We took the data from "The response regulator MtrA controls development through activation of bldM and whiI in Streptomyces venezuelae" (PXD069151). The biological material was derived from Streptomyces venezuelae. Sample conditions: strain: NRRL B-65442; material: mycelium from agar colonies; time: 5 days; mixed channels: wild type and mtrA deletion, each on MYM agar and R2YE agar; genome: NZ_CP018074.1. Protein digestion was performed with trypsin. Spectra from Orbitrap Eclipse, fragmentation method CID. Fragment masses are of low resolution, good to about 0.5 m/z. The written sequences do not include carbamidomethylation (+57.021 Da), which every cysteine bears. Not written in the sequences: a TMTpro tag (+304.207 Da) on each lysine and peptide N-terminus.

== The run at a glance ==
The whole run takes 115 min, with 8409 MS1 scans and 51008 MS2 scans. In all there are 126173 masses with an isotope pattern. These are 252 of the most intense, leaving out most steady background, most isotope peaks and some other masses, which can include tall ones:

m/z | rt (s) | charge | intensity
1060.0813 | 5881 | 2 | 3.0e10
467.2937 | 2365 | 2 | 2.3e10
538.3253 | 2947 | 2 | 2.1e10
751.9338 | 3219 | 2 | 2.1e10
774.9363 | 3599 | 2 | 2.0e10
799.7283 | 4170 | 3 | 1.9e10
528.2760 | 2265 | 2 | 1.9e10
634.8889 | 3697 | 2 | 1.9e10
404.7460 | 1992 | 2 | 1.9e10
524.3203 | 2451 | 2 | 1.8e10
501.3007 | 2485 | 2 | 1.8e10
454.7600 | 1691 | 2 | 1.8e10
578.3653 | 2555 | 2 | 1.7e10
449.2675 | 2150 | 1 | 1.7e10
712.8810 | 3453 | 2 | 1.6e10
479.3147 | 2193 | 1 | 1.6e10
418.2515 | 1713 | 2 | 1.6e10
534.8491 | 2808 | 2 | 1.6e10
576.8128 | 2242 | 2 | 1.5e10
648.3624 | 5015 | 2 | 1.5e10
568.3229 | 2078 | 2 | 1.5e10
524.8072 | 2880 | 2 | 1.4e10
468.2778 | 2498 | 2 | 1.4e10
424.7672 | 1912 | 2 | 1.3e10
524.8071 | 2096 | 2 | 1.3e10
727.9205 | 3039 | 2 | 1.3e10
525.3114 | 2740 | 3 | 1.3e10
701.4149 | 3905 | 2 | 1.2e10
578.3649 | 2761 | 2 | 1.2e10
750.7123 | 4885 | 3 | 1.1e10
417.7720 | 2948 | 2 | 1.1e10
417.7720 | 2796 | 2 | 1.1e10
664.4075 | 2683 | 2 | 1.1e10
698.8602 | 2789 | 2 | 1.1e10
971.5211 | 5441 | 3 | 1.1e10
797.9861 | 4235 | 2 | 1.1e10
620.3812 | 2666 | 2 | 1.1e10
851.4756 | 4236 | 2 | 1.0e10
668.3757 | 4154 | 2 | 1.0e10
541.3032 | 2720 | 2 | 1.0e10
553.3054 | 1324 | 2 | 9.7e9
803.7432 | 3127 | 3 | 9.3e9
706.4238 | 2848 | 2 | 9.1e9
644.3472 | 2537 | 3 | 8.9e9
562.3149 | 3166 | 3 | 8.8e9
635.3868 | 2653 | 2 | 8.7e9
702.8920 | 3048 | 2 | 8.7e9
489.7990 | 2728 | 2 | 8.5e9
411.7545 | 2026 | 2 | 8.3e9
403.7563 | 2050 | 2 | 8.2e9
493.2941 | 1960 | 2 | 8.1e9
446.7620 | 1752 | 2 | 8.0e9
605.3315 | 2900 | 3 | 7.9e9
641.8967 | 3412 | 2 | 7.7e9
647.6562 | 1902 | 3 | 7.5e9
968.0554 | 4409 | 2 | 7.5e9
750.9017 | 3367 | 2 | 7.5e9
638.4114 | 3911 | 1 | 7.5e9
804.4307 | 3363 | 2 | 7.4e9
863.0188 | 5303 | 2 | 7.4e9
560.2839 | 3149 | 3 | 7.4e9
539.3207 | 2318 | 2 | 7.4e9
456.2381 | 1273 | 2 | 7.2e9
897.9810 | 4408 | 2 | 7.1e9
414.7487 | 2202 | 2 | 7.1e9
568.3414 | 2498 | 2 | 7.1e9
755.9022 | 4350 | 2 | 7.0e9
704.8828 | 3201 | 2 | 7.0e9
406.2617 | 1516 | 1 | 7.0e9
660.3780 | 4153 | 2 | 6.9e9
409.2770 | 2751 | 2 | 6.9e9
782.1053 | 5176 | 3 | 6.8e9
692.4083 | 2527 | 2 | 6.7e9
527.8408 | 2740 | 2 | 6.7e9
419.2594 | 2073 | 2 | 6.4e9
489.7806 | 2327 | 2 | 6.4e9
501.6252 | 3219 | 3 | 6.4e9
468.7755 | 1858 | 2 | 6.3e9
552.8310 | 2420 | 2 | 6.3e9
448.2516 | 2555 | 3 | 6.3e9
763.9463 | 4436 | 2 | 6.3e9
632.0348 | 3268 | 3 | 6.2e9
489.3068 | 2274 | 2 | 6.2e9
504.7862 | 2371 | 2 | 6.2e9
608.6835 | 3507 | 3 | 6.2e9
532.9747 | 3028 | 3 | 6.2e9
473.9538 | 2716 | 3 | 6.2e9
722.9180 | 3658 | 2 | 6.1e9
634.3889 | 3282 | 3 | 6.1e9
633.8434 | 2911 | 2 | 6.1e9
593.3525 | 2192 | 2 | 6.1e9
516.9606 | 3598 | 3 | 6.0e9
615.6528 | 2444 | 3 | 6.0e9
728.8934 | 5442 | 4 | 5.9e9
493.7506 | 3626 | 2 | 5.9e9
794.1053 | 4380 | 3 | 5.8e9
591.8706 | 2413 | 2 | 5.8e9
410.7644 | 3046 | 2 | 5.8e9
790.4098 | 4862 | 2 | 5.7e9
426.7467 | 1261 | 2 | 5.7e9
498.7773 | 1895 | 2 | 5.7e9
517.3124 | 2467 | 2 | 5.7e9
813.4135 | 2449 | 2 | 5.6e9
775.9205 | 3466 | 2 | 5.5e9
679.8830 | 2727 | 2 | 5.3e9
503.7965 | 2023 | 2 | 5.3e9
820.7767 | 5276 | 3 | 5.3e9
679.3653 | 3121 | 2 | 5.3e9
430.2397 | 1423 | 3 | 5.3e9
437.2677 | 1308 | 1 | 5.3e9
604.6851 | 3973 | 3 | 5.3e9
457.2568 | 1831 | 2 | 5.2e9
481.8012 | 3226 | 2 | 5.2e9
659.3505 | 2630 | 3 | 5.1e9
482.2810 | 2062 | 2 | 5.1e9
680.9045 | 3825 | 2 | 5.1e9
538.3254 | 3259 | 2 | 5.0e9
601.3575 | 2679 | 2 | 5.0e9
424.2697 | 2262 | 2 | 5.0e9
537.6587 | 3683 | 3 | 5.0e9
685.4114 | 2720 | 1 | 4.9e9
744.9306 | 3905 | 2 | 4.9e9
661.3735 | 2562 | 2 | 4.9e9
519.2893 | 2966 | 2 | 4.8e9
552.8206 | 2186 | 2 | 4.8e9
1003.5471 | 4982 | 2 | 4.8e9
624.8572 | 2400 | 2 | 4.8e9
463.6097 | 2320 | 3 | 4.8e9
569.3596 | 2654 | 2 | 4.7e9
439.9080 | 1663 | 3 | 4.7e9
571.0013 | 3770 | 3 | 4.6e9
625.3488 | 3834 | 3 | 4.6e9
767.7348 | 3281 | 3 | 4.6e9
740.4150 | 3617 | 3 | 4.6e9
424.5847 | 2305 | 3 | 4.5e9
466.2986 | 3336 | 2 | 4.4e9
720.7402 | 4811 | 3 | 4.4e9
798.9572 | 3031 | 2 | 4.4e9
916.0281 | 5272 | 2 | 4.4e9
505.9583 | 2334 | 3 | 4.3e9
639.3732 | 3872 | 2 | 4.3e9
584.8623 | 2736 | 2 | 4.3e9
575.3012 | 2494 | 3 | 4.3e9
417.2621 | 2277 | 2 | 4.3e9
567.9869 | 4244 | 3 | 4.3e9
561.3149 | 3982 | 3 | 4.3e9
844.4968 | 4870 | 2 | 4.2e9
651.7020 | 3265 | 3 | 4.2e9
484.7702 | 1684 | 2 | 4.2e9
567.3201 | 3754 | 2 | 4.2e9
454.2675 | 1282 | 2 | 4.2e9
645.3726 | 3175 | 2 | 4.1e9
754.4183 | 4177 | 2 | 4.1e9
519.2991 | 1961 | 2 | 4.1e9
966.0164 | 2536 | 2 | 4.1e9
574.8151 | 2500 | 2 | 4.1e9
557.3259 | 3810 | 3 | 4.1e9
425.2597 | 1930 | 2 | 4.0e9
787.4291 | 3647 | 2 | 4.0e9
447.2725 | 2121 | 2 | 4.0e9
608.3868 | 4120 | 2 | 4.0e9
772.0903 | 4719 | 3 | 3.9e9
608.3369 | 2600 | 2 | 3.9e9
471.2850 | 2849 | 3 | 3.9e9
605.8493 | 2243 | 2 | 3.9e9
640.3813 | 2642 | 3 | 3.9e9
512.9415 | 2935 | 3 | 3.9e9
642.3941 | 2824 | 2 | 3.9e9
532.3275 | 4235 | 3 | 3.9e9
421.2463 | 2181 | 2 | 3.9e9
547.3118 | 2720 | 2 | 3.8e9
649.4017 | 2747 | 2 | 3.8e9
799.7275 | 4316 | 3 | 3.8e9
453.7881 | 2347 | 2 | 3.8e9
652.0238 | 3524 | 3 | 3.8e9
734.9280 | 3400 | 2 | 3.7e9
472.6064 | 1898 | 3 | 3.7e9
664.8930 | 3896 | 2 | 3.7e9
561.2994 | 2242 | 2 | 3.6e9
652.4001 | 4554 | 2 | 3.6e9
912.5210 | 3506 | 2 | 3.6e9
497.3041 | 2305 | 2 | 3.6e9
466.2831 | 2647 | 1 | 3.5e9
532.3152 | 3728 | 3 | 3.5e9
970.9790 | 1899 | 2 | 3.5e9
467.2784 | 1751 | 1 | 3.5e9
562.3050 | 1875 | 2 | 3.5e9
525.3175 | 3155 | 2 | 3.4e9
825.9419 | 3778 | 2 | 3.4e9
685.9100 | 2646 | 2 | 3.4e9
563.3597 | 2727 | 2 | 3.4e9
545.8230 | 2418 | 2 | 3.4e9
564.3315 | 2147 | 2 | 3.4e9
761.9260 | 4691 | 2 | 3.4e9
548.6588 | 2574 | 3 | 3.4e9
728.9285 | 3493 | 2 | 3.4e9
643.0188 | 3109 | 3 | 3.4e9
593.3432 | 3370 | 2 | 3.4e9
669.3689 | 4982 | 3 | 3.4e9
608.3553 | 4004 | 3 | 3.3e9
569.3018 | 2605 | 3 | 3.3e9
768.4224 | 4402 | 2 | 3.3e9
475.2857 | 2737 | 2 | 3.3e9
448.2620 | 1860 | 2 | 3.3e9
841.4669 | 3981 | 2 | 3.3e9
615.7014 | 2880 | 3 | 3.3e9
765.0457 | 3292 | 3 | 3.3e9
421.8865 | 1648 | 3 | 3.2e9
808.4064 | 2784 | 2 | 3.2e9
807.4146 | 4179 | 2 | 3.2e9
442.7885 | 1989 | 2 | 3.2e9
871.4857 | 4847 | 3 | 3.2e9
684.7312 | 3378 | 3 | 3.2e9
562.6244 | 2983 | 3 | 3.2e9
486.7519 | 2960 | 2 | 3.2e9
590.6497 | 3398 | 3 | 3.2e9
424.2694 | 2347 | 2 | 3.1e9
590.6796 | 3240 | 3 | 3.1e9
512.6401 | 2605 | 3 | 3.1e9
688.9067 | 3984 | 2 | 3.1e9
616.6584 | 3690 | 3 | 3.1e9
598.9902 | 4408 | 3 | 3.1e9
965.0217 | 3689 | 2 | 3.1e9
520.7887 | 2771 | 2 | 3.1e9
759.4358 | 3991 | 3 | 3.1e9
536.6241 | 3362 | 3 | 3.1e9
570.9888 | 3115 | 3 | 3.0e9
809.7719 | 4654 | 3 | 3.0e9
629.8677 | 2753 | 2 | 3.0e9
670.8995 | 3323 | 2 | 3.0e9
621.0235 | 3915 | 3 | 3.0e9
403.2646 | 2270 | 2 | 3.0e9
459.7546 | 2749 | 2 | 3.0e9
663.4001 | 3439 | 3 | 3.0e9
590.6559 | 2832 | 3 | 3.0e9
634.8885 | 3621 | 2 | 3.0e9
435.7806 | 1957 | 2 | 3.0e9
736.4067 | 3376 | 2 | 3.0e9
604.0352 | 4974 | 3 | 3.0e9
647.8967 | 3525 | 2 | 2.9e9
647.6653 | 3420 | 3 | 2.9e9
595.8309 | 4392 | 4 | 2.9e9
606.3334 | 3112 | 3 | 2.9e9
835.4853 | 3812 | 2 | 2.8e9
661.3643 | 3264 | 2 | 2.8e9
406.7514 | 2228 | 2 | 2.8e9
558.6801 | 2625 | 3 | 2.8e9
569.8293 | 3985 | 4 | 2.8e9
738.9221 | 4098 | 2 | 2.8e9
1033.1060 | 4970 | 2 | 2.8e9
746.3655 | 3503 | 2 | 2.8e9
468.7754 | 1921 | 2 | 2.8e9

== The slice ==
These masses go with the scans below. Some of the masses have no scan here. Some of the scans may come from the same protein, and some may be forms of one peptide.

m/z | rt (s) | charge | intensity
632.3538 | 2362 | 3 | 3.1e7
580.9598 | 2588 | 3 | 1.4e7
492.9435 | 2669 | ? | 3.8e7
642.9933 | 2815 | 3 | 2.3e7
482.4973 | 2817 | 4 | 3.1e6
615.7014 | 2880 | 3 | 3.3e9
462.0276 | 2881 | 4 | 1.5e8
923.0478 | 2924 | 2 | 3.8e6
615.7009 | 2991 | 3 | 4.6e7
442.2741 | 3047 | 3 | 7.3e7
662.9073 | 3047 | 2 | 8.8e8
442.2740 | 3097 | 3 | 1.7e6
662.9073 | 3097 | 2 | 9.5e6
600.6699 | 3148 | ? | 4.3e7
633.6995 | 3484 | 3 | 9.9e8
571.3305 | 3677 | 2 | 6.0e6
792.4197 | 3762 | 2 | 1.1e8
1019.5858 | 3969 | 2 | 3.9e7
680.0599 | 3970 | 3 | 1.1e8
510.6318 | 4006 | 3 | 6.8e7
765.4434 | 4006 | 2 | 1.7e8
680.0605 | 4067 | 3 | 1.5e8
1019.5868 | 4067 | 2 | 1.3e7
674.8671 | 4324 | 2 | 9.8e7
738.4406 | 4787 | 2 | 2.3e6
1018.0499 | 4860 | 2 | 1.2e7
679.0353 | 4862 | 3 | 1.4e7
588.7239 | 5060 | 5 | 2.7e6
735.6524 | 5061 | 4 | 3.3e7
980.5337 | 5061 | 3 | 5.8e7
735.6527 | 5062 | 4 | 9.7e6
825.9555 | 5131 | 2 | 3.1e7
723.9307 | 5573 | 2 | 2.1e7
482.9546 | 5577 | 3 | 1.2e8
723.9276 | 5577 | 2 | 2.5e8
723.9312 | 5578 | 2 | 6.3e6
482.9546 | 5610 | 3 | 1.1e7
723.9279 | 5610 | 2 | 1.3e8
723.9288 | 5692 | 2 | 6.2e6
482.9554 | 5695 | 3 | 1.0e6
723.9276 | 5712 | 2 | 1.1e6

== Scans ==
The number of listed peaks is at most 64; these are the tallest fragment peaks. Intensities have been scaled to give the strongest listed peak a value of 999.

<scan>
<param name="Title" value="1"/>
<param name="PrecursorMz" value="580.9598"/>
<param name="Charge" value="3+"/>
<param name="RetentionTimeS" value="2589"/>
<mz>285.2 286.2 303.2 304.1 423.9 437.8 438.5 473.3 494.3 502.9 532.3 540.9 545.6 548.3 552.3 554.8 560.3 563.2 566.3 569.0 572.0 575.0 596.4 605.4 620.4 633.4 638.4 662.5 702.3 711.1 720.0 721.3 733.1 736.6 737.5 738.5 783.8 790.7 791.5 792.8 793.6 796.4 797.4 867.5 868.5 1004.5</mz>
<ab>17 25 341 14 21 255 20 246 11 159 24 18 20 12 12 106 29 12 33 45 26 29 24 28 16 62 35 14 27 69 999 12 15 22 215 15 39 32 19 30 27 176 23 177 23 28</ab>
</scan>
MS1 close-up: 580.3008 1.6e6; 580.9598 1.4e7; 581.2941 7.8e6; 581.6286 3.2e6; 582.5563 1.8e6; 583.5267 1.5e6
Ion assignments: 303.2 is y2+ +QR, 532.3 is y4+ +ND, 633.4 is y5+ +T, 796.4 is y6+ +Y, 867.5 is y7+ +A, 1004.5 is y8+ +H, 502.9 is y8++, 638.4 is b3+ +MTT, 737.5 is b4+ +V, 437.8 is b5++ +H, 473.3 is b6++ +A, 554.8 is b7++ +Y, 605.4 is b8++ +T, 720.0 is b10++ +ND, 286.2 is y2-NH3+, 596.4 is b8-H2O++, 711.1 is b10-H2O++, 738.5 is b4+ 13C, 797.4 is y6+ 13C, 868.5 is y7+ 13C
Putative peptide: MTTVHAYTNDQR
Est. probability: 0.99
Protein: Type I glyceraldehyde-3-phosphate dehydrogenase (gap, A0A5P2AXH1)

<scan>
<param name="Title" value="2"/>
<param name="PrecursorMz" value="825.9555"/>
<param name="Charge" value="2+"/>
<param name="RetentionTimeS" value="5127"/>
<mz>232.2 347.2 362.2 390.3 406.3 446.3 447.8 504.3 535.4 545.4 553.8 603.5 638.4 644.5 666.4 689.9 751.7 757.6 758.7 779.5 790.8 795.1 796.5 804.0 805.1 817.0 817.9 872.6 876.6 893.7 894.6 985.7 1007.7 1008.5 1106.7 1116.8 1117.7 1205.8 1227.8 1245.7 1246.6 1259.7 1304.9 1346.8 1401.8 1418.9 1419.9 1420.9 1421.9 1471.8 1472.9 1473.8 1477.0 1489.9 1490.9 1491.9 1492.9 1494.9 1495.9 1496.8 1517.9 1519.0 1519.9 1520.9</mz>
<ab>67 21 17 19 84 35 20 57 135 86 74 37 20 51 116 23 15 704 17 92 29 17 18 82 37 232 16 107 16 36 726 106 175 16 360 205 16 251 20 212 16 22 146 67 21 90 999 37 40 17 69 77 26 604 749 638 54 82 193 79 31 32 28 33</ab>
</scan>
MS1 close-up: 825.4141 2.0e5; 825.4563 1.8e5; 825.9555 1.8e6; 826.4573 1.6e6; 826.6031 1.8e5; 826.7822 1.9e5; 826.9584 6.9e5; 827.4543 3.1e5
Ion assignments: 232.2 is y2+ +GR, 347.2 is y3+ +D, 446.3 is y4+ +V, 545.4 is y5+ +V, 757.6 is y7+ +VI, 872.6 is y8+ +D, 985.7 is y9+ +L, 1116.8 is y10+ +M, 1245.7 is y11+ +E, 406.3 is b1+ +T, 535.4 is b2+ +E, 666.4 is b3+ +M, 779.5 is b4+ +L, 894.6 is b5+ +D, 1106.7 is b7+ +VI, 1205.8 is b8+ +V, 1304.9 is b9+ +V, 1419.9 is b10+ +D, 1477.0 is b11+ +G, 1227.8 is y11-H2O+, 876.6 is b5-H2O+, 1401.8 is b10-H2O+, 638.4 is a3+, 817.0 is precursor-H2O++, 758.7 is y7+ 13C, 1117.7 is y10+ 13C, 1246.6 is y11+ 13C, 1420.9 is b10+ 13C
Putative peptide: TEMLDVIVVDGR
Est. probability: 0.70
Close rivals: TEMLDIVVVDGR (0.30)
The order of two neighbouring residues is in doubt.
Protein: succinate dehydrogenase (DEJ49_33785, A0A5P2CW18), if the peptide is right

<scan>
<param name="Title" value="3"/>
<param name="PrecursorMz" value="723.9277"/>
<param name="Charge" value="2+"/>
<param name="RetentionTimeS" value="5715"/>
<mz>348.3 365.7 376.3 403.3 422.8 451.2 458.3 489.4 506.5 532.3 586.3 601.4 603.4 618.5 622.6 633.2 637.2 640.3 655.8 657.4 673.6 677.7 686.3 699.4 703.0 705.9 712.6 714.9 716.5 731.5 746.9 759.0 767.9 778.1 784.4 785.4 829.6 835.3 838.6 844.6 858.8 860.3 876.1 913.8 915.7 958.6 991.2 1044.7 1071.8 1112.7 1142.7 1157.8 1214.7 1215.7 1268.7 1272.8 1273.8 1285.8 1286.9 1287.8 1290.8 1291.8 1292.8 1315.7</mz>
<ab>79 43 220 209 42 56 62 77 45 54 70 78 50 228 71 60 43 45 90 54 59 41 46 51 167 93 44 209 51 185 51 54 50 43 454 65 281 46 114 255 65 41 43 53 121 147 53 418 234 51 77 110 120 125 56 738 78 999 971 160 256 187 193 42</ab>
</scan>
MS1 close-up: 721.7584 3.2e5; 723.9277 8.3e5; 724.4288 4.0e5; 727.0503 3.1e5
Ion assignments: 403.3 is y3+ +IDR, 532.3 is y4+ +E, 603.4 is y5+ +A, 716.5 is y6+ +I, 829.6 is y7+ +L, 958.6 is y8+ +E, 1071.8 is y9+ +L, 376.3 is b1+ +A, 489.4 is b2+ +L, 618.5 is b3+ +E, 731.5 is b4+ +L, 844.6 is b5+ +I, 915.7 is b6+ +A, 1044.7 is b7+ +E, 1157.8 is b8+ +I, 1272.8 is b9+ +D, 586.3 is y5-NH3+, 699.4 is y6-NH3+, 348.3 is a1+, 714.9 is precursor-H2O++, 1273.8 is b9+ 13C
Putative peptide: ALELIAEIDR
Est. probability: 0.99
Protein: Superoxide dismutase, Ni (sodN, A0A5P2DQP4)

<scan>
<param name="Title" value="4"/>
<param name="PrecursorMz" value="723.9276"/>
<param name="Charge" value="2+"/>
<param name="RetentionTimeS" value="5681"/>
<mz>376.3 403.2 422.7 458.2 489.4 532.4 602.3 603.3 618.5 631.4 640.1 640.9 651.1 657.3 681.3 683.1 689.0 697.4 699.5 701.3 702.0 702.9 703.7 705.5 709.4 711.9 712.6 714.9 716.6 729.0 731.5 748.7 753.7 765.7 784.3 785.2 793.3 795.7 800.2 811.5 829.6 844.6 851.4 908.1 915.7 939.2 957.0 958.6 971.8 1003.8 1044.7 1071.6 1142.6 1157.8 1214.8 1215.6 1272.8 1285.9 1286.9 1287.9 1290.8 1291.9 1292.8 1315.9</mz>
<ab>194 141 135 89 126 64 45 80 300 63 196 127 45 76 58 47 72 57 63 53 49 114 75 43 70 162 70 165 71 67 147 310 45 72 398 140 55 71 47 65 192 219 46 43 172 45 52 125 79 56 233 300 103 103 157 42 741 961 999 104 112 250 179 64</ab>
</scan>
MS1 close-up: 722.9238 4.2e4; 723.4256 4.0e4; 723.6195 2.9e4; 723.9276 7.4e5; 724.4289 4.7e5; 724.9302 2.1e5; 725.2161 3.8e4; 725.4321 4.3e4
The same precursor as scan 3. Recurring here: that scan's b9+, y3+, y4+, y5+, y6+, y7+, y8+ and y9+.
Ion assignments: 403.2 is y3+ +IDR, 532.4 is y4+ +E, 603.3 is y5+ +A, 716.6 is y6+ +I, 829.6 is y7+ +L, 958.6 is y8+ +E, 1071.6 is y9+ +L, 376.3 is b1+ +A, 489.4 is b2+ +L, 618.5 is b3+ +E, 731.5 is b4+ +L, 844.6 is b5+ +I, 915.7 is b6+ +A, 1044.7 is b7+ +E, 1157.8 is b8+ +I, 1272.8 is b9+ +D, 699.5 is y6-NH3+, 811.5 is y7-H2O+, 703.7 is a4+, 714.9 is precursor-H2O++
Putative peptide: ALELIAEIDR
Est. probability: 0.99
Protein: Superoxide dismutase, Ni (sodN, A0A5P2DQP4)

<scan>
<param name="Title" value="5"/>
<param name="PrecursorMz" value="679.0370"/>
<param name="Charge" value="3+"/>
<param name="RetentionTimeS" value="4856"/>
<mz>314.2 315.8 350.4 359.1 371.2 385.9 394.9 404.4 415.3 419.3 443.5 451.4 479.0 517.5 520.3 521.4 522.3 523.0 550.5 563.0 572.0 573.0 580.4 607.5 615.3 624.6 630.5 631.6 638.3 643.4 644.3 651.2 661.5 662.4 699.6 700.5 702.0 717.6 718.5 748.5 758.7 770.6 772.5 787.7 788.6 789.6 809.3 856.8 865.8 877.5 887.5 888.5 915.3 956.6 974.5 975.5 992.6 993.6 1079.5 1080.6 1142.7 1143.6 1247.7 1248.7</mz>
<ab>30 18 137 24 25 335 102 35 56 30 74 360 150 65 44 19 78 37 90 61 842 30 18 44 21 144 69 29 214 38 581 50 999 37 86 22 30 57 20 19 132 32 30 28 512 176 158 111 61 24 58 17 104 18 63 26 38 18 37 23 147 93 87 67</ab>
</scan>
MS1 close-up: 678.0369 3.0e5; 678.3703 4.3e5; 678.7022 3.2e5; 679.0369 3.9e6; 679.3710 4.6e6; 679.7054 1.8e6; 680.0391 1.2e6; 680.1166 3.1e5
Ion assignments: 419.3 is y4+, 520.3 is y5+ +T, 748.5 is y7+ +DI, 877.5 is y8+ +E, 992.6 is y9+ +D, 1079.5 is y10+ +S, 1247.7 is y12+ +PA, 404.4 is b1+ +V, 517.5 is b2+ +L, 630.5 is b3+ +I, 717.6 is b4+ +S, 788.6 is b5+ +A, 394.9 is b5++, 956.6 is b7+ +PA, 479.0 is b7++, 522.3 is b8++ +S, 644.3 is b10++ +DE, 702.0 is b11++ +D, 758.7 is b12++ +I, 809.3 is b13++ +T, 915.3 is b15++ +IV, 974.5 is y9-H2O+, 699.6 is b4-H2O+, 770.6 is b5-H2O+, 856.8 is b14-H2O++, 521.4 is y5+ 13C, 631.6 is b3+ 13C, 700.5 is b4-H2O+ 13C, 718.5 is b4+ 13C, 789.6 is b5+ 13C, 975.5 is y9-H2O+ 13C, 993.6 is y9+ 13C, 1080.6 is y10+ 13C, 1248.7 is y12+ 13C
Putative peptide: VLISAPASDEDITIVMG
Est. probability: 0.90
Protein: Type I glyceraldehyde-3-phosphate dehydrogenase (gap, A0A5P2AXH1)

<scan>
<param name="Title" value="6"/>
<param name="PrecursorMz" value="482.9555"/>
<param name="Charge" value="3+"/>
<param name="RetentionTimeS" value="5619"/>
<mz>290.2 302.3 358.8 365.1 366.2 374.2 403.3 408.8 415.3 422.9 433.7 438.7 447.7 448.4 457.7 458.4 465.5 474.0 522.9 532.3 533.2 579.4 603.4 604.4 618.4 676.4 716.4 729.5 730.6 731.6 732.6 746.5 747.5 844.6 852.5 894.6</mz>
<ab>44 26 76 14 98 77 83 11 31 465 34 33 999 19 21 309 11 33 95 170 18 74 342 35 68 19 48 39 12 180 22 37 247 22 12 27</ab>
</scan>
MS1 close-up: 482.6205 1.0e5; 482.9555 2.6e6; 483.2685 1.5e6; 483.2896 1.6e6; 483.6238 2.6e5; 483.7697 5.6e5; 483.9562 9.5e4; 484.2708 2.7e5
Same neutral mass as scan 3, in a different charge state, but 2 min earlier. The peaks in common include scan 3's b3+, b4+, b5+, y3+, y4+, y5+ and y6+.
Ion assignments: 290.2 is y2+ +DR, 403.3 is y3+ +I, 532.3 is y4+ +E, 603.4 is y5+ +A, 302.3 is y5++, 716.4 is y6+ +I, 358.8 is y6++, 415.3 is y7++ +L, 618.4 is b3+ +ALE, 731.6 is b4+ +L, 366.2 is b4++, 844.6 is b5+ +I, 422.9 is b5++, 458.4 is b6++ +A, 522.9 is b7++ +E, 579.4 is b8++ +I, 533.2 is y4+ 13C, 604.4 is y5+ 13C, 732.6 is b4+ 13C
Putative peptide: ALELIAEIDR
Est. probability: 0.99
Protein: Superoxide dismutase, Ni (sodN, A0A5P2DQP4)

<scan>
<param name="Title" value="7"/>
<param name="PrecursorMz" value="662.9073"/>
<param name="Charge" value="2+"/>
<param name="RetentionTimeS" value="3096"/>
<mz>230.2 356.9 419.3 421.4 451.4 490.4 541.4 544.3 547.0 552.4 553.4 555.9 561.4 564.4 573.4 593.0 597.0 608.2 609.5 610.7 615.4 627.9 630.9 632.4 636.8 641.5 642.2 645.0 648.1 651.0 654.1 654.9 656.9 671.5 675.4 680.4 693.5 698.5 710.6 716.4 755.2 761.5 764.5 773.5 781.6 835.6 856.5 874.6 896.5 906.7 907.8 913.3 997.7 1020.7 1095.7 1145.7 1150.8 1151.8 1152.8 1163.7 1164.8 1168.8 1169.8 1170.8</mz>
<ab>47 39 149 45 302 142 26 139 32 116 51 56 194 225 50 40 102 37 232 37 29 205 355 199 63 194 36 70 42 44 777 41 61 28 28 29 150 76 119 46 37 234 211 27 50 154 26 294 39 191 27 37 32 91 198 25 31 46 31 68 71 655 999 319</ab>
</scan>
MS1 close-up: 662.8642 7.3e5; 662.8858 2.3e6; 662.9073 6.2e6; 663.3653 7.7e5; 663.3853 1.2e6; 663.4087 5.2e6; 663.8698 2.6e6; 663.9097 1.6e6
Ion assignments: 451.4 is y1+ +K, 564.4 is y2+ +L, 693.5 is y3+ +E, 764.5 is y4+ +A, 835.6 is y5+ +A, 906.7 is y6+ +A, 419.3 is b1+ +N, 490.4 is b2+ +A, 561.4 is b3+ +A, 632.4 is b4+ +A, 761.5 is b5+ +E, 874.6 is b6+ +L, 675.4 is y3-H2O+, 544.3 is b3-NH3+, 615.4 is b4-NH3+, 856.5 is b6-H2O+, 654.1 is precursor-H2O++, 907.8 is y6+ 13C
Putative peptide: NAAAELK
Est. probability: 0.99
Protein: ABC transporter substrate-binding protein (DEJ50_07735, A0A5P2CZ36)

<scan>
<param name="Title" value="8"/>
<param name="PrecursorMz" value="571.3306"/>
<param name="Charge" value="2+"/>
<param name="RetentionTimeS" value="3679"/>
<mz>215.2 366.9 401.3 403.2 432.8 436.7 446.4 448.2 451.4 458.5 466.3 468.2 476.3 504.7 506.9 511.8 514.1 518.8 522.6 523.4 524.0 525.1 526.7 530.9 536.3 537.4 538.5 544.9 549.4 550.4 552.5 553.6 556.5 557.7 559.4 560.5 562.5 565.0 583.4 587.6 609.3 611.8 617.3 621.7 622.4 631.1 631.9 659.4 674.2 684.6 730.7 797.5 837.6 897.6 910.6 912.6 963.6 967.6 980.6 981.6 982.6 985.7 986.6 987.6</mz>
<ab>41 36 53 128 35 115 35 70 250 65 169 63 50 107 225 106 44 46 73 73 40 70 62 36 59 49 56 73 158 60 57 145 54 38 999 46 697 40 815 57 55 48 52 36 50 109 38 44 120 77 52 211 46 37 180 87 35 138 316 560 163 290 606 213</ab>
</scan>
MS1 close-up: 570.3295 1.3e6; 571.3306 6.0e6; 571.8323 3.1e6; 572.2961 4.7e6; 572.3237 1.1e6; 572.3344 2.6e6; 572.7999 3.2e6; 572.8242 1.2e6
Ion assignments: 559.4 is y5+, 583.4 is b2+ +YD, 684.6 is b3+ +T, 797.5 is b4+ +I, 910.6 is b5+ +L, 967.6 is b6+ +G, 215.2 is y2-NH3+, 562.5 is precursor-H2O++, 560.5 is y5+ 13C
Putative peptide: YDTILGR
Est. probability: 0.99
Protein: Type I glyceraldehyde-3-phosphate dehydrogenase (gap, A0A5P2AXH1)

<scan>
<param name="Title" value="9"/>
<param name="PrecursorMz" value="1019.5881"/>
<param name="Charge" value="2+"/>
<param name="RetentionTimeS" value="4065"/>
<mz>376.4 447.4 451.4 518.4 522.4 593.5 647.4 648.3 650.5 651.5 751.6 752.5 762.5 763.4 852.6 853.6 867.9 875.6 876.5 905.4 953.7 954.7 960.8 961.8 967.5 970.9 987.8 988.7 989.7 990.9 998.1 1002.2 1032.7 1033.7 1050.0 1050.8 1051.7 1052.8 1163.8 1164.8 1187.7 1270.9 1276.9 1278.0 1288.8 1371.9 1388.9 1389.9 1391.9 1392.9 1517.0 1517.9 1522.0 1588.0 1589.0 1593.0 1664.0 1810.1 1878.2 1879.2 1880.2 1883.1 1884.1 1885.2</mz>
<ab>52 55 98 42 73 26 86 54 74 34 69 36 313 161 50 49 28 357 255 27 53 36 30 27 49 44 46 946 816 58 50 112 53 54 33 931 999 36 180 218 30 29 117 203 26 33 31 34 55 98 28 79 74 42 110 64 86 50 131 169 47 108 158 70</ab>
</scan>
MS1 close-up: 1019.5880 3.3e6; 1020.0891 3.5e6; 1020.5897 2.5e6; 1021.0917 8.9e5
Ion assignments: 451.4 is y1+ +K, 522.4 is y2+ +A, 593.5 is y3+ +A, 650.5 is y4+ +G, 751.6 is y5+ +T, 852.6 is y6+ +T, 953.7 is y7+ +T, 1050.8 is y8+ +P, 1163.8 is y9+ +I, 1276.9 is y10+ +I, 1391.9 is y11+ +N[Deamidated], 376.4 is b1+ +A, 447.4 is b2+ +A, 518.4 is b3+ +A, 647.4 is b4+ +E, 762.5 is b5+ +N[Deamidated], 875.6 is b6+ +I, 988.7 is b7+ +I, 1388.9 is b11+, 1517.0 is b13+ +GA, 1588.0 is b14+ +A, 1032.7 is y8-H2O+, 1033.7 is y8-NH3+, 1270.9 is b10-NH3+, 1371.9 is b11-NH3+, 960.8 is a7+, 651.5 is y4+ 13C, 752.5 is y5+ 13C, 763.4 is b5+ 13C, 876.5 is b6+ 13C, 954.7 is y7+ 13C
Putative peptide: AAAEN[Deamidated]IIPTTTGAAK
Est. probability: 0.98
Protein: Type I glyceraldehyde-3-phosphate dehydrogenase (gap, A0A5P2AXH1)

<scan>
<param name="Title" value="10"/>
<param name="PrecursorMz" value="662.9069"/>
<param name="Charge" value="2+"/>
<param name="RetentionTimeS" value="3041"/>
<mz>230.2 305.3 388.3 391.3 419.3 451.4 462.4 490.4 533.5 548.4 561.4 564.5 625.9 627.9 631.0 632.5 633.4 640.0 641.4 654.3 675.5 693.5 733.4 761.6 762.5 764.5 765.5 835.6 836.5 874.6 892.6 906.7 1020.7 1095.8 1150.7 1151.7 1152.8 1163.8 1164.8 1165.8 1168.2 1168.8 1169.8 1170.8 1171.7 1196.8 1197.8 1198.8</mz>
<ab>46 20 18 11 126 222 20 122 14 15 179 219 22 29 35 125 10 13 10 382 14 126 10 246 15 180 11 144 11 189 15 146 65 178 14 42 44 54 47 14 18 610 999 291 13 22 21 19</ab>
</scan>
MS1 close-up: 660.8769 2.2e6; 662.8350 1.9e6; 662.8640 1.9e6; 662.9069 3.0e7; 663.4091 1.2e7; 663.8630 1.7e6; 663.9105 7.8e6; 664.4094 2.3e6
Same precursor as scan 7. Recurring here: that scan's b5+, b6+, y1+, y2+, y3+, y4+, y5+ and y6+.
Ion assignments: 451.4 is y1+ +K, 564.5 is y2+ +L, 693.5 is y3+ +E, 764.5 is y4+ +A, 835.6 is y5+ +A, 906.7 is y6+ +A, 419.3 is b1+ +N, 490.4 is b2+ +A, 561.4 is b3+ +A, 632.5 is b4+ +A, 761.6 is b5+ +E, 874.6 is b6+ +L, 462.4 is a2+, 654.3 is precursor-H2O++, 633.4 is b4+ 13C, 762.5 is b5+ 13C, 765.5 is y4+ 13C, 836.5 is y5+ 13C
Putative peptide: NAAAELK
Est. probability: 0.99
Protein: ABC transporter substrate-binding protein (DEJ50_07735, A0A5P2CZ36)

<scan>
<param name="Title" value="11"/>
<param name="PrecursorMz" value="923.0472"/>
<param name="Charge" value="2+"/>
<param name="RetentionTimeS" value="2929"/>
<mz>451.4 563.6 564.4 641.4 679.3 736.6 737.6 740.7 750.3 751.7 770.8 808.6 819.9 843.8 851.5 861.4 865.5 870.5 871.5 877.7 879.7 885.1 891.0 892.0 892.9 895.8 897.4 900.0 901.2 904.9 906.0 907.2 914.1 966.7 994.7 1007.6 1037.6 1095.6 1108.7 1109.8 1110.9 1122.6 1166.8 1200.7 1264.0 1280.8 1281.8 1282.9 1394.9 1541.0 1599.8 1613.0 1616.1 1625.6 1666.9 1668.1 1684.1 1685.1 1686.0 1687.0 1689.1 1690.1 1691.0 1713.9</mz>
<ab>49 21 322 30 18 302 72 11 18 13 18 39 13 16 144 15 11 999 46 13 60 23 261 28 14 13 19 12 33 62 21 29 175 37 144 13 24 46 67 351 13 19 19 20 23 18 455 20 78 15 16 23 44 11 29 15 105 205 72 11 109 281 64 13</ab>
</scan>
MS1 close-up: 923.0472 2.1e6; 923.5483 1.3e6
Ion assignments: 451.4 is y1+ +K, 564.4 is y2+ +L, 736.6 is y4+ +GD, 851.5 is y5+ +D, 1037.6 is y7+ +AD, 1108.7 is y8+ +A, 737.6 is b1+ +K, 808.6 is b2+ +A, 879.7 is b3+ +A, 994.7 is b4+ +D, 1109.8 is b5+ +D, 1166.8 is b6+ +G, 1281.8 is b7+ +D, 641.4 is b7++, 1394.9 is b8+ +L, 914.1 is precursor-H2O++, 1110.9 is b5+ 13C, 1282.9 is b7+ 13C
Putative peptide: KAADDGDLK
Est. probability: 0.99
Protein: Type I glyceraldehyde-3-phosphate dehydrogenase (gap, A0A5P2AXH1)

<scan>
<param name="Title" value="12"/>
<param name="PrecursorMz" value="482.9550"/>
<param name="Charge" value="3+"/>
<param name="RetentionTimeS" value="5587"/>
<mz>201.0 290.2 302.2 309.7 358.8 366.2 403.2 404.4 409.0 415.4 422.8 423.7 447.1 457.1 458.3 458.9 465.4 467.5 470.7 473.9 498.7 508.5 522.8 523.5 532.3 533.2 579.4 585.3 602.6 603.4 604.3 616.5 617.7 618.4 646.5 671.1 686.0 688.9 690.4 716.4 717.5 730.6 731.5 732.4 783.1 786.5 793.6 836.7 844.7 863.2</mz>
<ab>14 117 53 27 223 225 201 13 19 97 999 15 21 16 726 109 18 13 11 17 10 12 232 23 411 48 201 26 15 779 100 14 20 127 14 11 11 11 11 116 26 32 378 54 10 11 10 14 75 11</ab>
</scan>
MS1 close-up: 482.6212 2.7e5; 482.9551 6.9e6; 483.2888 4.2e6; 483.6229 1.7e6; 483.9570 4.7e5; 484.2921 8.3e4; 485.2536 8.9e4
The same precursor as scan 6. Shared peaks include scan 6's y2+, y3+, y4+, y5+, y5++, y6+, y6++ and y7++.
Ion assignments: 290.2 is y2+ +DR, 403.2 is y3+ +I, 532.3 is y4+ +E, 603.4 is y5+ +A, 302.2 is y5++, 716.4 is y6+ +I, 358.8 is y6++, 415.4 is y7++ +L, 618.4 is b3+ +ALE, 731.5 is b4+ +L, 366.2 is b4++, 844.7 is b5+ +I, 422.8 is b5++, 458.3 is b6++ +A, 522.8 is b7++ +E, 579.4 is b8++ +I, 585.3 is y5-H2O+, 404.4 is y3+ 13C, 533.2 is y4+ 13C, 604.3 is y5+ 13C, 717.5 is y6+ 13C, 732.4 is b4+ 13C
Putative peptide: ALELIAEIDR
Est. probability: 0.99
Protein: Superoxide dismutase, Ni (sodN, A0A5P2DQP4)

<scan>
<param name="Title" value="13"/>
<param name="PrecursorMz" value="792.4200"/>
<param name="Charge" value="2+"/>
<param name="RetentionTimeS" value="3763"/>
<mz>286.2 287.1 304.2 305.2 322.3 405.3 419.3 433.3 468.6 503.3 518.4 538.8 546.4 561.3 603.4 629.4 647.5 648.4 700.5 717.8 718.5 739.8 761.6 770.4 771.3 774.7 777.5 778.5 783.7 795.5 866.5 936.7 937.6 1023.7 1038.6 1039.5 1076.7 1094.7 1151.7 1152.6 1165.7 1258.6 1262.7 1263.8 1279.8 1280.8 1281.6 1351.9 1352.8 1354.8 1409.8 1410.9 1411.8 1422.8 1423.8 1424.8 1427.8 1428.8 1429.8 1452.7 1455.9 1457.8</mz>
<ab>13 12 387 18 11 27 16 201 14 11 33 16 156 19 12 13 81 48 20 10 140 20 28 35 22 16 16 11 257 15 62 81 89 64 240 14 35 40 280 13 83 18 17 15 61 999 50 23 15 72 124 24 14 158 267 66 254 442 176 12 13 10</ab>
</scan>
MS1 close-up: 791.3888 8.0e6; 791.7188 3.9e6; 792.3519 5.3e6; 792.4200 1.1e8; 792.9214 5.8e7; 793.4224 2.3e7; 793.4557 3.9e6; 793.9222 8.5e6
Ion assignments: 304.2 is y2+ +ER, 419.3 is y3+ +D, 561.3 is y5+ +AA, 866.5 is y8+ +AFS, 937.6 is y9+ +A, 1038.6 is y10+ +T, 1151.7 is y11+ +I, 433.3 is b1+ +Q, 546.4 is b2+ +I, 647.5 is b3+ +T, 718.5 is b4+ +A, 936.7 is b6+ +AF, 1023.7 is b7+ +S, 1094.7 is b8+ +A, 1165.7 is b9+ +A, 1280.8 is b10+ +D, 1409.8 is b11+ +E, 1076.7 is b8-H2O+, 405.3 is a1+, 518.4 is a2+, 761.6 is a5+, 783.7 is precursor-H2O++, 1039.5 is y10+ 13C, 1152.6 is y11+ 13C, 1281.6 is b10+ 13C, 1410.9 is b11+ 13C
Putative peptide: QITAAFSAADER
Est. probability: 0.99
Protein: Transcriptional regulator (DEJ50_21115, A0A5P2DBM3)

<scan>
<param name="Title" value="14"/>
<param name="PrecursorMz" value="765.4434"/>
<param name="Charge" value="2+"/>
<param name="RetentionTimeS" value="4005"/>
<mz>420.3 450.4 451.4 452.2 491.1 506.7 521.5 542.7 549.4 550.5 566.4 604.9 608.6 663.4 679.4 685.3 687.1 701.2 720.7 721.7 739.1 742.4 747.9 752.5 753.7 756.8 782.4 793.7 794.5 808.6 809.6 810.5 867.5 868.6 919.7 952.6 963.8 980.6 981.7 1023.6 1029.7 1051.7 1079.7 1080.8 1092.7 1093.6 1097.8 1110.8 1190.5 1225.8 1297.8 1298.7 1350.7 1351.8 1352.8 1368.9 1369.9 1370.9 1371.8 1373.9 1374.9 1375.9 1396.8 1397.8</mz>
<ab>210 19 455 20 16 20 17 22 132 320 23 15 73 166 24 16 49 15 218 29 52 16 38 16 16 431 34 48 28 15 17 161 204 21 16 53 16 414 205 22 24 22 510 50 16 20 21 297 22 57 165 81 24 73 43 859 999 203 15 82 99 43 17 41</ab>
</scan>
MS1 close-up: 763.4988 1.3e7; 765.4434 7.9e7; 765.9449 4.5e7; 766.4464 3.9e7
Ion assignments: 451.4 is y1+ +K, 550.5 is y2+ +V, 720.7 is y4+ +GI, 981.7 is y6+ +NF, 1110.8 is y7+ +E, 420.3 is b1+ +D, 549.4 is b2+ +E, 663.4 is b3+ +N, 810.5 is b4+ +F, 867.5 is b5+ +G, 980.6 is b6+ +I, 1079.7 is b7+ +V, 1092.7 is y7-H2O+, 782.4 is a4+, 952.6 is a6+, 1051.7 is a7+, 756.8 is precursor-H2O++, 721.7 is y4+ 13C, 868.6 is b5+ 13C, 1080.8 is b7+ 13C
Putative peptide: DENFGIVK
Est. probability: 0.99
Protein: Type I glyceraldehyde-3-phosphate dehydrogenase (gap, A0A5P2AXH1)

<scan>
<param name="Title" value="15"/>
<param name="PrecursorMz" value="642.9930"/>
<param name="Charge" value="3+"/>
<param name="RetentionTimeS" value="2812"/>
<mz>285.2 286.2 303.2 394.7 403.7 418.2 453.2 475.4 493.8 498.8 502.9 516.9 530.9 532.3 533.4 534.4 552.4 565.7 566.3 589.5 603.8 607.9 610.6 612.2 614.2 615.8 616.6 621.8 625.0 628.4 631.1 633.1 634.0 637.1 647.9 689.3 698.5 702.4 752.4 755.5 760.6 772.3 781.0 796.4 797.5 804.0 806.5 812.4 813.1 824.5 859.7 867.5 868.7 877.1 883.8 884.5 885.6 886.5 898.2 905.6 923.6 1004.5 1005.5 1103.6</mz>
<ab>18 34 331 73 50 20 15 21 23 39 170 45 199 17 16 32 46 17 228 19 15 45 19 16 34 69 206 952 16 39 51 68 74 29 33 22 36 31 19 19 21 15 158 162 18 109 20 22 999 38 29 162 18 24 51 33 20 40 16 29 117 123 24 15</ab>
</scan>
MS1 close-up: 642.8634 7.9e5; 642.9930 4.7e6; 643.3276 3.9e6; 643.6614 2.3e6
Relative to scan 1, this peptide measures about 186.10 Da heavier. Shared peaks include that scan's y2+, y6+, y7+, y8+ and y8++. Shifted by that mass, divided by the ion's charge: scan 1's b3+ to 824.5 (b5+ here), b4+ to 923.6 (b6+ here), b5++ to 530.9 (b7++ here), b6++ to 566.3 (b8++ here), b7++ to 647.9 (b9++ here).
Ion assignments: 303.2 is y2+ +QR, 796.4 is y6+, 867.5 is y7+ +A, 1004.5 is y8+ +H, 502.9 is y8++, 552.4 is y9++ +V, 475.4 is b2+ +GL, 824.5 is b5+ +M[Oxidation]TT, 923.6 is b6+ +V, 530.9 is b7++ +H, 566.3 is b8++ +A, 647.9 is b9++ +Y, 698.5 is b10++ +T, 813.1 is b12++ +ND, 877.1 is b13++ +Q, 286.2 is y2-NH3+, 806.5 is b5-H2O+, 905.6 is b6-H2O+, 804.0 is b12-H2O++, 797.5 is y6+ 13C, 1005.5 is y8+ 13C
Putative peptide: GLM[Oxidation]TTVHAYTNDQR
Est. probability: 0.99
Protein: Type I glyceraldehyde-3-phosphate dehydrogenase (gap, A0A5P2AXH1)

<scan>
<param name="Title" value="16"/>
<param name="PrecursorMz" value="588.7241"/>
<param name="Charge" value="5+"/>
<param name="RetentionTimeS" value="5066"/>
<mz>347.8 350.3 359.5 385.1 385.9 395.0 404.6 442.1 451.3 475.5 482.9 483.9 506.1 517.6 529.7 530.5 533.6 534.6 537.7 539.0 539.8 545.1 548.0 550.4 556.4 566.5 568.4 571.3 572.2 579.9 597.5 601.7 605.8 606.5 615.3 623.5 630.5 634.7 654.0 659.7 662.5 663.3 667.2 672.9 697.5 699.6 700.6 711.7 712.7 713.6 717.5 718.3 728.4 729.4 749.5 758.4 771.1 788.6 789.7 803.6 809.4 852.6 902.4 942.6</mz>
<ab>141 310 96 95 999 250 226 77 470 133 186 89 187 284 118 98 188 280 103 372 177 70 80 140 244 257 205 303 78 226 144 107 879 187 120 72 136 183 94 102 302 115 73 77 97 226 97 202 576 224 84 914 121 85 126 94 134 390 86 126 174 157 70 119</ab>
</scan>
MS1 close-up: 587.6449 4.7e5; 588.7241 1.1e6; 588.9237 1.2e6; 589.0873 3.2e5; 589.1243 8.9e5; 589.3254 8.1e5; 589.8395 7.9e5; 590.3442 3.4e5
Against scan 5, this peptide measures about 904.49 Da heavier. Recurring here: that scan's b2+, b3+, b4+, b5+ and b13++.
Ion assignments: 451.3 is y1+ +K, 566.5 is y2+ +D, 605.8 is y8++, 662.5 is y9++ +I, 517.6 is b2+ +VL, 630.5 is b3+ +I, 717.5 is b4+ +S, 788.6 is b5+ +A, 809.4 is b13++, 699.6 is b4-H2O+, 700.6 is b4-H2O+ 13C, 789.7 is b5+ 13C
Putative peptide: VLISAPASDEDITIVM[Oxidation]GVNQDK
Est. probability: 0.95
Protein: Type I glyceraldehyde-3-phosphate dehydrogenase (gap, A0A5P2AXH1)

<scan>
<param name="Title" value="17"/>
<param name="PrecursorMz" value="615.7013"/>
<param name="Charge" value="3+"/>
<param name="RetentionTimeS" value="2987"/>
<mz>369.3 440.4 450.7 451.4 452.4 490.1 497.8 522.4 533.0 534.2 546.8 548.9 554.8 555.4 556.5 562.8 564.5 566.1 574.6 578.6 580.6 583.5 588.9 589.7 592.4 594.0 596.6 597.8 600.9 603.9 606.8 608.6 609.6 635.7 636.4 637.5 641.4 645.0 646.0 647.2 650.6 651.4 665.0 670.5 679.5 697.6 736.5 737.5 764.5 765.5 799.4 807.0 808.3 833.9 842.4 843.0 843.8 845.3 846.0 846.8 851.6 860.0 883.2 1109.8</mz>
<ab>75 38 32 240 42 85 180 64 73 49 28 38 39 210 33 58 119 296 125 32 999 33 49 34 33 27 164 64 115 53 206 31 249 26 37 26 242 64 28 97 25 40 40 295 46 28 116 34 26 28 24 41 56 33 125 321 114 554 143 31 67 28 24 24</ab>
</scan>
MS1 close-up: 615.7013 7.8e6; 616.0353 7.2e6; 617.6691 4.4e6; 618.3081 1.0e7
Same neutral mass as scan 11, in a different charge state. The peaks in common include scan 11's b5+, b7++, y1+, y2+ and y4+.
Ion assignments: 451.4 is y1+ +K, 564.5 is y2+ +L, 679.5 is y3+ +D, 736.5 is y4+ +G, 497.8 is b4++, 1109.8 is b5+ +D, 641.4 is b7++ +GD, 452.4 is y1+ 13C
Putative peptide: KAADDGDLK
Est. probability: 0.99
Protein: Type I glyceraldehyde-3-phosphate dehydrogenase (gap, A0A5P2AXH1)

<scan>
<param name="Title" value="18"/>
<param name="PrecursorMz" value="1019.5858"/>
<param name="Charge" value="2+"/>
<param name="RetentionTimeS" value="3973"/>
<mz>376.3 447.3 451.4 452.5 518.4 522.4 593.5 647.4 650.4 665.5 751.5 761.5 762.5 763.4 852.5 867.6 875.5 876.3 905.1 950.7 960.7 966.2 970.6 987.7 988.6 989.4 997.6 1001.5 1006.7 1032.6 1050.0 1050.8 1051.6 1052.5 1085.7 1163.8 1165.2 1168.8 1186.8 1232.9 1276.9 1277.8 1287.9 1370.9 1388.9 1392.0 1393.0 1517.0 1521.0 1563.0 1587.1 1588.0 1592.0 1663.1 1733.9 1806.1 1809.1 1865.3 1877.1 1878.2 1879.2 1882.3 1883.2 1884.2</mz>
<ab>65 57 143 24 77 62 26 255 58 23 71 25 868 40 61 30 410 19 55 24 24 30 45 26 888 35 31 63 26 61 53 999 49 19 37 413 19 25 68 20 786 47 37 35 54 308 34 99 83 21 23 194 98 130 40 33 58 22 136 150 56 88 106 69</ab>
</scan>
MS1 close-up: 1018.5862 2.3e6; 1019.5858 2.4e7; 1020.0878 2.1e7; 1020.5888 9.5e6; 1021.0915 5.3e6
The same precursor as scan 9, but 2 min earlier. Shared peaks include scan 9's y3+, y4+, y5+, y6+, y8+, y9+, y10+ and y11+.
Ion assignments: 451.4 is y1+ +K, 522.4 is y2+ +A, 593.5 is y3+ +A, 650.4 is y4+ +G, 751.5 is y5+ +T, 852.5 is y6+ +T, 1050.8 is y8+ +PT, 1163.8 is y9+ +I, 1276.9 is y10+ +I, 1392.0 is y11+ +N[Deamidated], 1521.0 is y12+ +E, 1592.0 is y13+ +A, 1663.1 is y14+ +A, 376.3 is b1+ +A, 447.3 is b2+ +A, 518.4 is b3+ +A, 647.4 is b4+ +E, 762.5 is b5+ +N[Deamidated], 875.5 is b6+ +I, 988.6 is b7+ +I, 1085.7 is b8+ +P, 1186.8 is b9+ +T, 1287.9 is b10+ +T, 1388.9 is b11+ +T, 1517.0 is b13+ +GA, 1588.0 is b14+ +A, 1032.6 is y8-H2O+, 970.6 is b7-H2O+, 1168.8 is b9-H2O+, 1370.9 is b11-H2O+, 960.7 is a7+, 452.5 is y1+ 13C, 763.4 is b5+ 13C, 1051.6 is y8+ 13C, 1277.8 is y10+ 13C, 1393.0 is y11+ 13C
Putative peptide: AAAEN[Deamidated]IIPTTTGAAK
Est. probability: 0.95
Protein: Type I glyceraldehyde-3-phosphate dehydrogenase (gap, A0A5P2AXH1)

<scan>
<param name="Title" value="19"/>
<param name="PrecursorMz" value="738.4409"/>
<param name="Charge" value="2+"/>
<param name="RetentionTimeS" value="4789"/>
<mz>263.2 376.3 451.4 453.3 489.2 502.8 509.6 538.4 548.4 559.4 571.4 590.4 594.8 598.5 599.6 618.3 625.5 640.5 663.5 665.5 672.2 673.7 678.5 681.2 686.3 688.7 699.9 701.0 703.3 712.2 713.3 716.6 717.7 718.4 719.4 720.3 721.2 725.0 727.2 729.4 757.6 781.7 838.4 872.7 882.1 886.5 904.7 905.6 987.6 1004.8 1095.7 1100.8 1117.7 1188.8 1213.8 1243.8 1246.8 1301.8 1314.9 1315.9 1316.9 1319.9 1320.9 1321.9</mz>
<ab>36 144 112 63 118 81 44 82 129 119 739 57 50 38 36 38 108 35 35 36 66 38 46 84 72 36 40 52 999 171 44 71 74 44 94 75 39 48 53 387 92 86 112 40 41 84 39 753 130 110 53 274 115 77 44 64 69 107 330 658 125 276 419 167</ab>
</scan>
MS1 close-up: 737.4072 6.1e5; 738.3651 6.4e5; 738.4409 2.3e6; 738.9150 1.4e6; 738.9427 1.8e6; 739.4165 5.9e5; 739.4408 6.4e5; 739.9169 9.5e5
Ion assignments: 571.4 is y5+, 686.3 is y6+ +D, 757.6 is y7+ +A, 886.5 is y8+ +E, 987.6 is y9+ +T, 1100.8 is y10+ +L, 376.3 is b1+ +A, 590.4 is b3+ +LT, 719.4 is b4+ +E, 905.6 is b6+ +AD, 1004.8 is b7+ +V, 1117.7 is b8+ +L, 1188.8 is b9+ +A, 1301.8 is b10+ +L, 729.4 is precursor-H2O++
Putative peptide: ALTEADVLALR
Est. probability: 0.99
Protein: Adenylate/guanylate cyclase domain-containing protein (DEJ48_14490, A0A5P2BVC8)

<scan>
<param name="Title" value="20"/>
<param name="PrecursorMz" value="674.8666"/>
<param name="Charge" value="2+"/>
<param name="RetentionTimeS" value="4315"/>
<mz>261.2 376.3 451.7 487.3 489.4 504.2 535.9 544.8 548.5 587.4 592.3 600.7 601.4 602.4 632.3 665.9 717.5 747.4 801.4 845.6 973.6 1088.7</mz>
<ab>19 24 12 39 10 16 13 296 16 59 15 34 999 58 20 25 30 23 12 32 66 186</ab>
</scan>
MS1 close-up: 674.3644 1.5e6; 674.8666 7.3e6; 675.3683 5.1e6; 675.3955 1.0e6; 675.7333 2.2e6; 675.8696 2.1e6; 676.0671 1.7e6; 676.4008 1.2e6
Ion assignments: 261.2 is y2+ +IE, 504.2 is y5+ +GAD, 632.3 is y6+ +Q, 747.4 is y7+ +D, 489.4 is b2+ +AL, 602.4 is b3+ +L, 717.5 is b4+ +D, 845.6 is b5+ +Q, 1088.7 is b8+ +GAD, 544.8 is b8++, 665.9 is precursor-H2O++
Putative peptide: ALLDQGADIE
Est. probability: 0.99
Protein: Type I glyceraldehyde-3-phosphate dehydrogenase (gap, A0A5P2AXH1)

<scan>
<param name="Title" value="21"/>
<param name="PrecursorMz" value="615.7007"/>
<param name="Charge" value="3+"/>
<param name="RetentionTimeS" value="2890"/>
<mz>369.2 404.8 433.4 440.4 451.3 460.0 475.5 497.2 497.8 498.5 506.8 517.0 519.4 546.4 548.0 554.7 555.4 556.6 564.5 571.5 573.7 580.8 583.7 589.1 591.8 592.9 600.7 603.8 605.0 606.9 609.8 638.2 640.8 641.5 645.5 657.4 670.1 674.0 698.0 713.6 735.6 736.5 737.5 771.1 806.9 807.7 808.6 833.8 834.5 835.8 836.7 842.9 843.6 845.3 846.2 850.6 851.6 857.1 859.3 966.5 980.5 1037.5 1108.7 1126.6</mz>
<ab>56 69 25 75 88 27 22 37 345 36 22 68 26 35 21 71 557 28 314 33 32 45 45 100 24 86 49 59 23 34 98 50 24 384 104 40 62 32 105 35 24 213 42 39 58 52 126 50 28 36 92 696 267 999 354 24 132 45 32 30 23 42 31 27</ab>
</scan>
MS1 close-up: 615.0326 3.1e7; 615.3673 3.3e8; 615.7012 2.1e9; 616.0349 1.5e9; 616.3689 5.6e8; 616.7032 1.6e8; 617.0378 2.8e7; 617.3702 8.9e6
Same neutral mass as scan 11, in a different charge state. Recurring here: that scan's b2+, b7++, y1+, y2+, y4+, y7+ and y8+.
Ion assignments: 451.3 is y1+ +K, 564.5 is y2+ +L, 736.5 is y4+ +GD, 966.5 is y6+ +DD, 1037.5 is y7+ +A, 519.4 is y7++, 1108.7 is y8+ +A, 808.6 is b2+ +KA, 497.8 is b4++ +AD, 641.5 is b7++ +DGD, 698.0 is b8++ +L, 851.6 is y5+ or a3+, 609.8 is precursor-H2O+++
Putative peptide: KAADDGDLK
Est. probability: 0.99
Protein: Type I glyceraldehyde-3-phosphate dehydrogenase (gap, A0A5P2AXH1)

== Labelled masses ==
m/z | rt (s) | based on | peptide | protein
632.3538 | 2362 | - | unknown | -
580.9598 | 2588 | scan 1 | MTTVHAYTNDQR | gap
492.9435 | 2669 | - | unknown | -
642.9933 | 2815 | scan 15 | GLM[Oxidation]TTVHAYTNDQR | gap
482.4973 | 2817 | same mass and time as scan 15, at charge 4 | GLM[Oxidation]TTVHAYTNDQR | gap
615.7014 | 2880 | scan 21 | KAADDGDLK | gap
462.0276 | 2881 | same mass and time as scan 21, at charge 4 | KAADDGDLK | gap
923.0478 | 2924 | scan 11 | KAADDGDLK | gap
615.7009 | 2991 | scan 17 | KAADDGDLK | gap
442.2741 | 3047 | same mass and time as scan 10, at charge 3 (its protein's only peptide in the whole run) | NAAAELK | ABC transporter substrate-binding protein (A0A5P2CZ36) (rests on one peptide)
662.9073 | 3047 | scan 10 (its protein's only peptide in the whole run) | NAAAELK | ABC transporter substrate-binding protein (A0A5P2CZ36) (rests on one peptide)
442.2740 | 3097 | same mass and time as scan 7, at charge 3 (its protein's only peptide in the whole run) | NAAAELK | ABC transporter substrate-binding protein (A0A5P2CZ36) (rests on one peptide)
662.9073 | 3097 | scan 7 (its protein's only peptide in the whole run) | NAAAELK | ABC transporter substrate-binding protein (A0A5P2CZ36) (rests on one peptide)
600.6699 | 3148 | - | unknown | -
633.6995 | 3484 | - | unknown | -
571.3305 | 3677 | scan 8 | YDTILGR | gap
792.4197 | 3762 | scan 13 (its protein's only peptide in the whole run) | QITAAFSAADER | Transcriptional regulator (A0A5P2DBM3) (rests on one peptide)
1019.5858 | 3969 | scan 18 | AAAEN[Deamidated]IIPTTTGAAK | gap
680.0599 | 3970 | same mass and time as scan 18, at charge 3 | AAAEN[Deamidated]IIPTTTGAAK | gap
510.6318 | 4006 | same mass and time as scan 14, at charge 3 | DENFGIVK | gap
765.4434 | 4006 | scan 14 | DENFGIVK | gap
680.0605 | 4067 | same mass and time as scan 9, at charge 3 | AAAEN[Deamidated]IIPTTTGAAK | gap
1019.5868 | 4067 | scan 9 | AAAEN[Deamidated]IIPTTTGAAK | gap
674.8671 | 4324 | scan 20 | ALLDQGADIE | gap
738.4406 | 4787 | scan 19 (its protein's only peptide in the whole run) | ALTEADVLALR | Adenylate/guanylate cyclase domain-containing protein (A0A5P2BVC8) (rests on one peptide)
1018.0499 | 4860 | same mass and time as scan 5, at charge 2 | VLISAPASDEDITIVMG | gap
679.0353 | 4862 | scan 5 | VLISAPASDEDITIVMG | gap
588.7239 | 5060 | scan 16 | VLISAPASDEDITIVM[Oxidation]GVNQDK | gap
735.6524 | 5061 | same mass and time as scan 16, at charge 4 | VLISAPASDEDITIVM[Oxidation]GVNQDK | gap
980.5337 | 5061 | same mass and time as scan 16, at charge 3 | VLISAPASDEDITIVM[Oxidation]GVNQDK | gap
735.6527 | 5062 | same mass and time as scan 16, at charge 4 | VLISAPASDEDITIVM[Oxidation]GVNQDK | gap
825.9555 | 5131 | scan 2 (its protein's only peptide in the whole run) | TEMLDVIVVDGR (uncertain) | succinate dehydrogenase (A0A5P2CW18), if the peptide is right (rests on one peptide)
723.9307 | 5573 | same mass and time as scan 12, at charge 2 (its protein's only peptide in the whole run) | ALELIAEIDR | sodN (rests on one peptide)
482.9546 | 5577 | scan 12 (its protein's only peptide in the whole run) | ALELIAEIDR | sodN (rests on one peptide)
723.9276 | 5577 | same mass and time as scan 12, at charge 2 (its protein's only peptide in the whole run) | ALELIAEIDR | sodN (rests on one peptide)
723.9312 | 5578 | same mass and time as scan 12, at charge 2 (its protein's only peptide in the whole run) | ALELIAEIDR | sodN (rests on one peptide)
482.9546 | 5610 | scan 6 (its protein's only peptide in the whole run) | ALELIAEIDR | sodN (rests on one peptide)
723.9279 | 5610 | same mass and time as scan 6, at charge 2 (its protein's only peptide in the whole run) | ALELIAEIDR | sodN (rests on one peptide)
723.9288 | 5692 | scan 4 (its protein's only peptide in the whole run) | ALELIAEIDR | sodN (rests on one peptide)
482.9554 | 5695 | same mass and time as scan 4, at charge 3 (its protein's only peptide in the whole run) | ALELIAEIDR | sodN (rests on one peptide)
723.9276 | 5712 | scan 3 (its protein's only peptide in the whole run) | ALELIAEIDR | sodN (rests on one peptide)

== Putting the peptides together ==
- Scans 1, 5, 8, 9, 11, 14, 15, 16, 17, 18, 20 and 21: 9 peptides of Type I glyceraldehyde-3-phosphate dehydrogenase (gap, A0A5P2AXH1). These scans cover residues 20-29, 48-54, 118-139, 166-187, 201-215 and 264-272 of its 336 residues.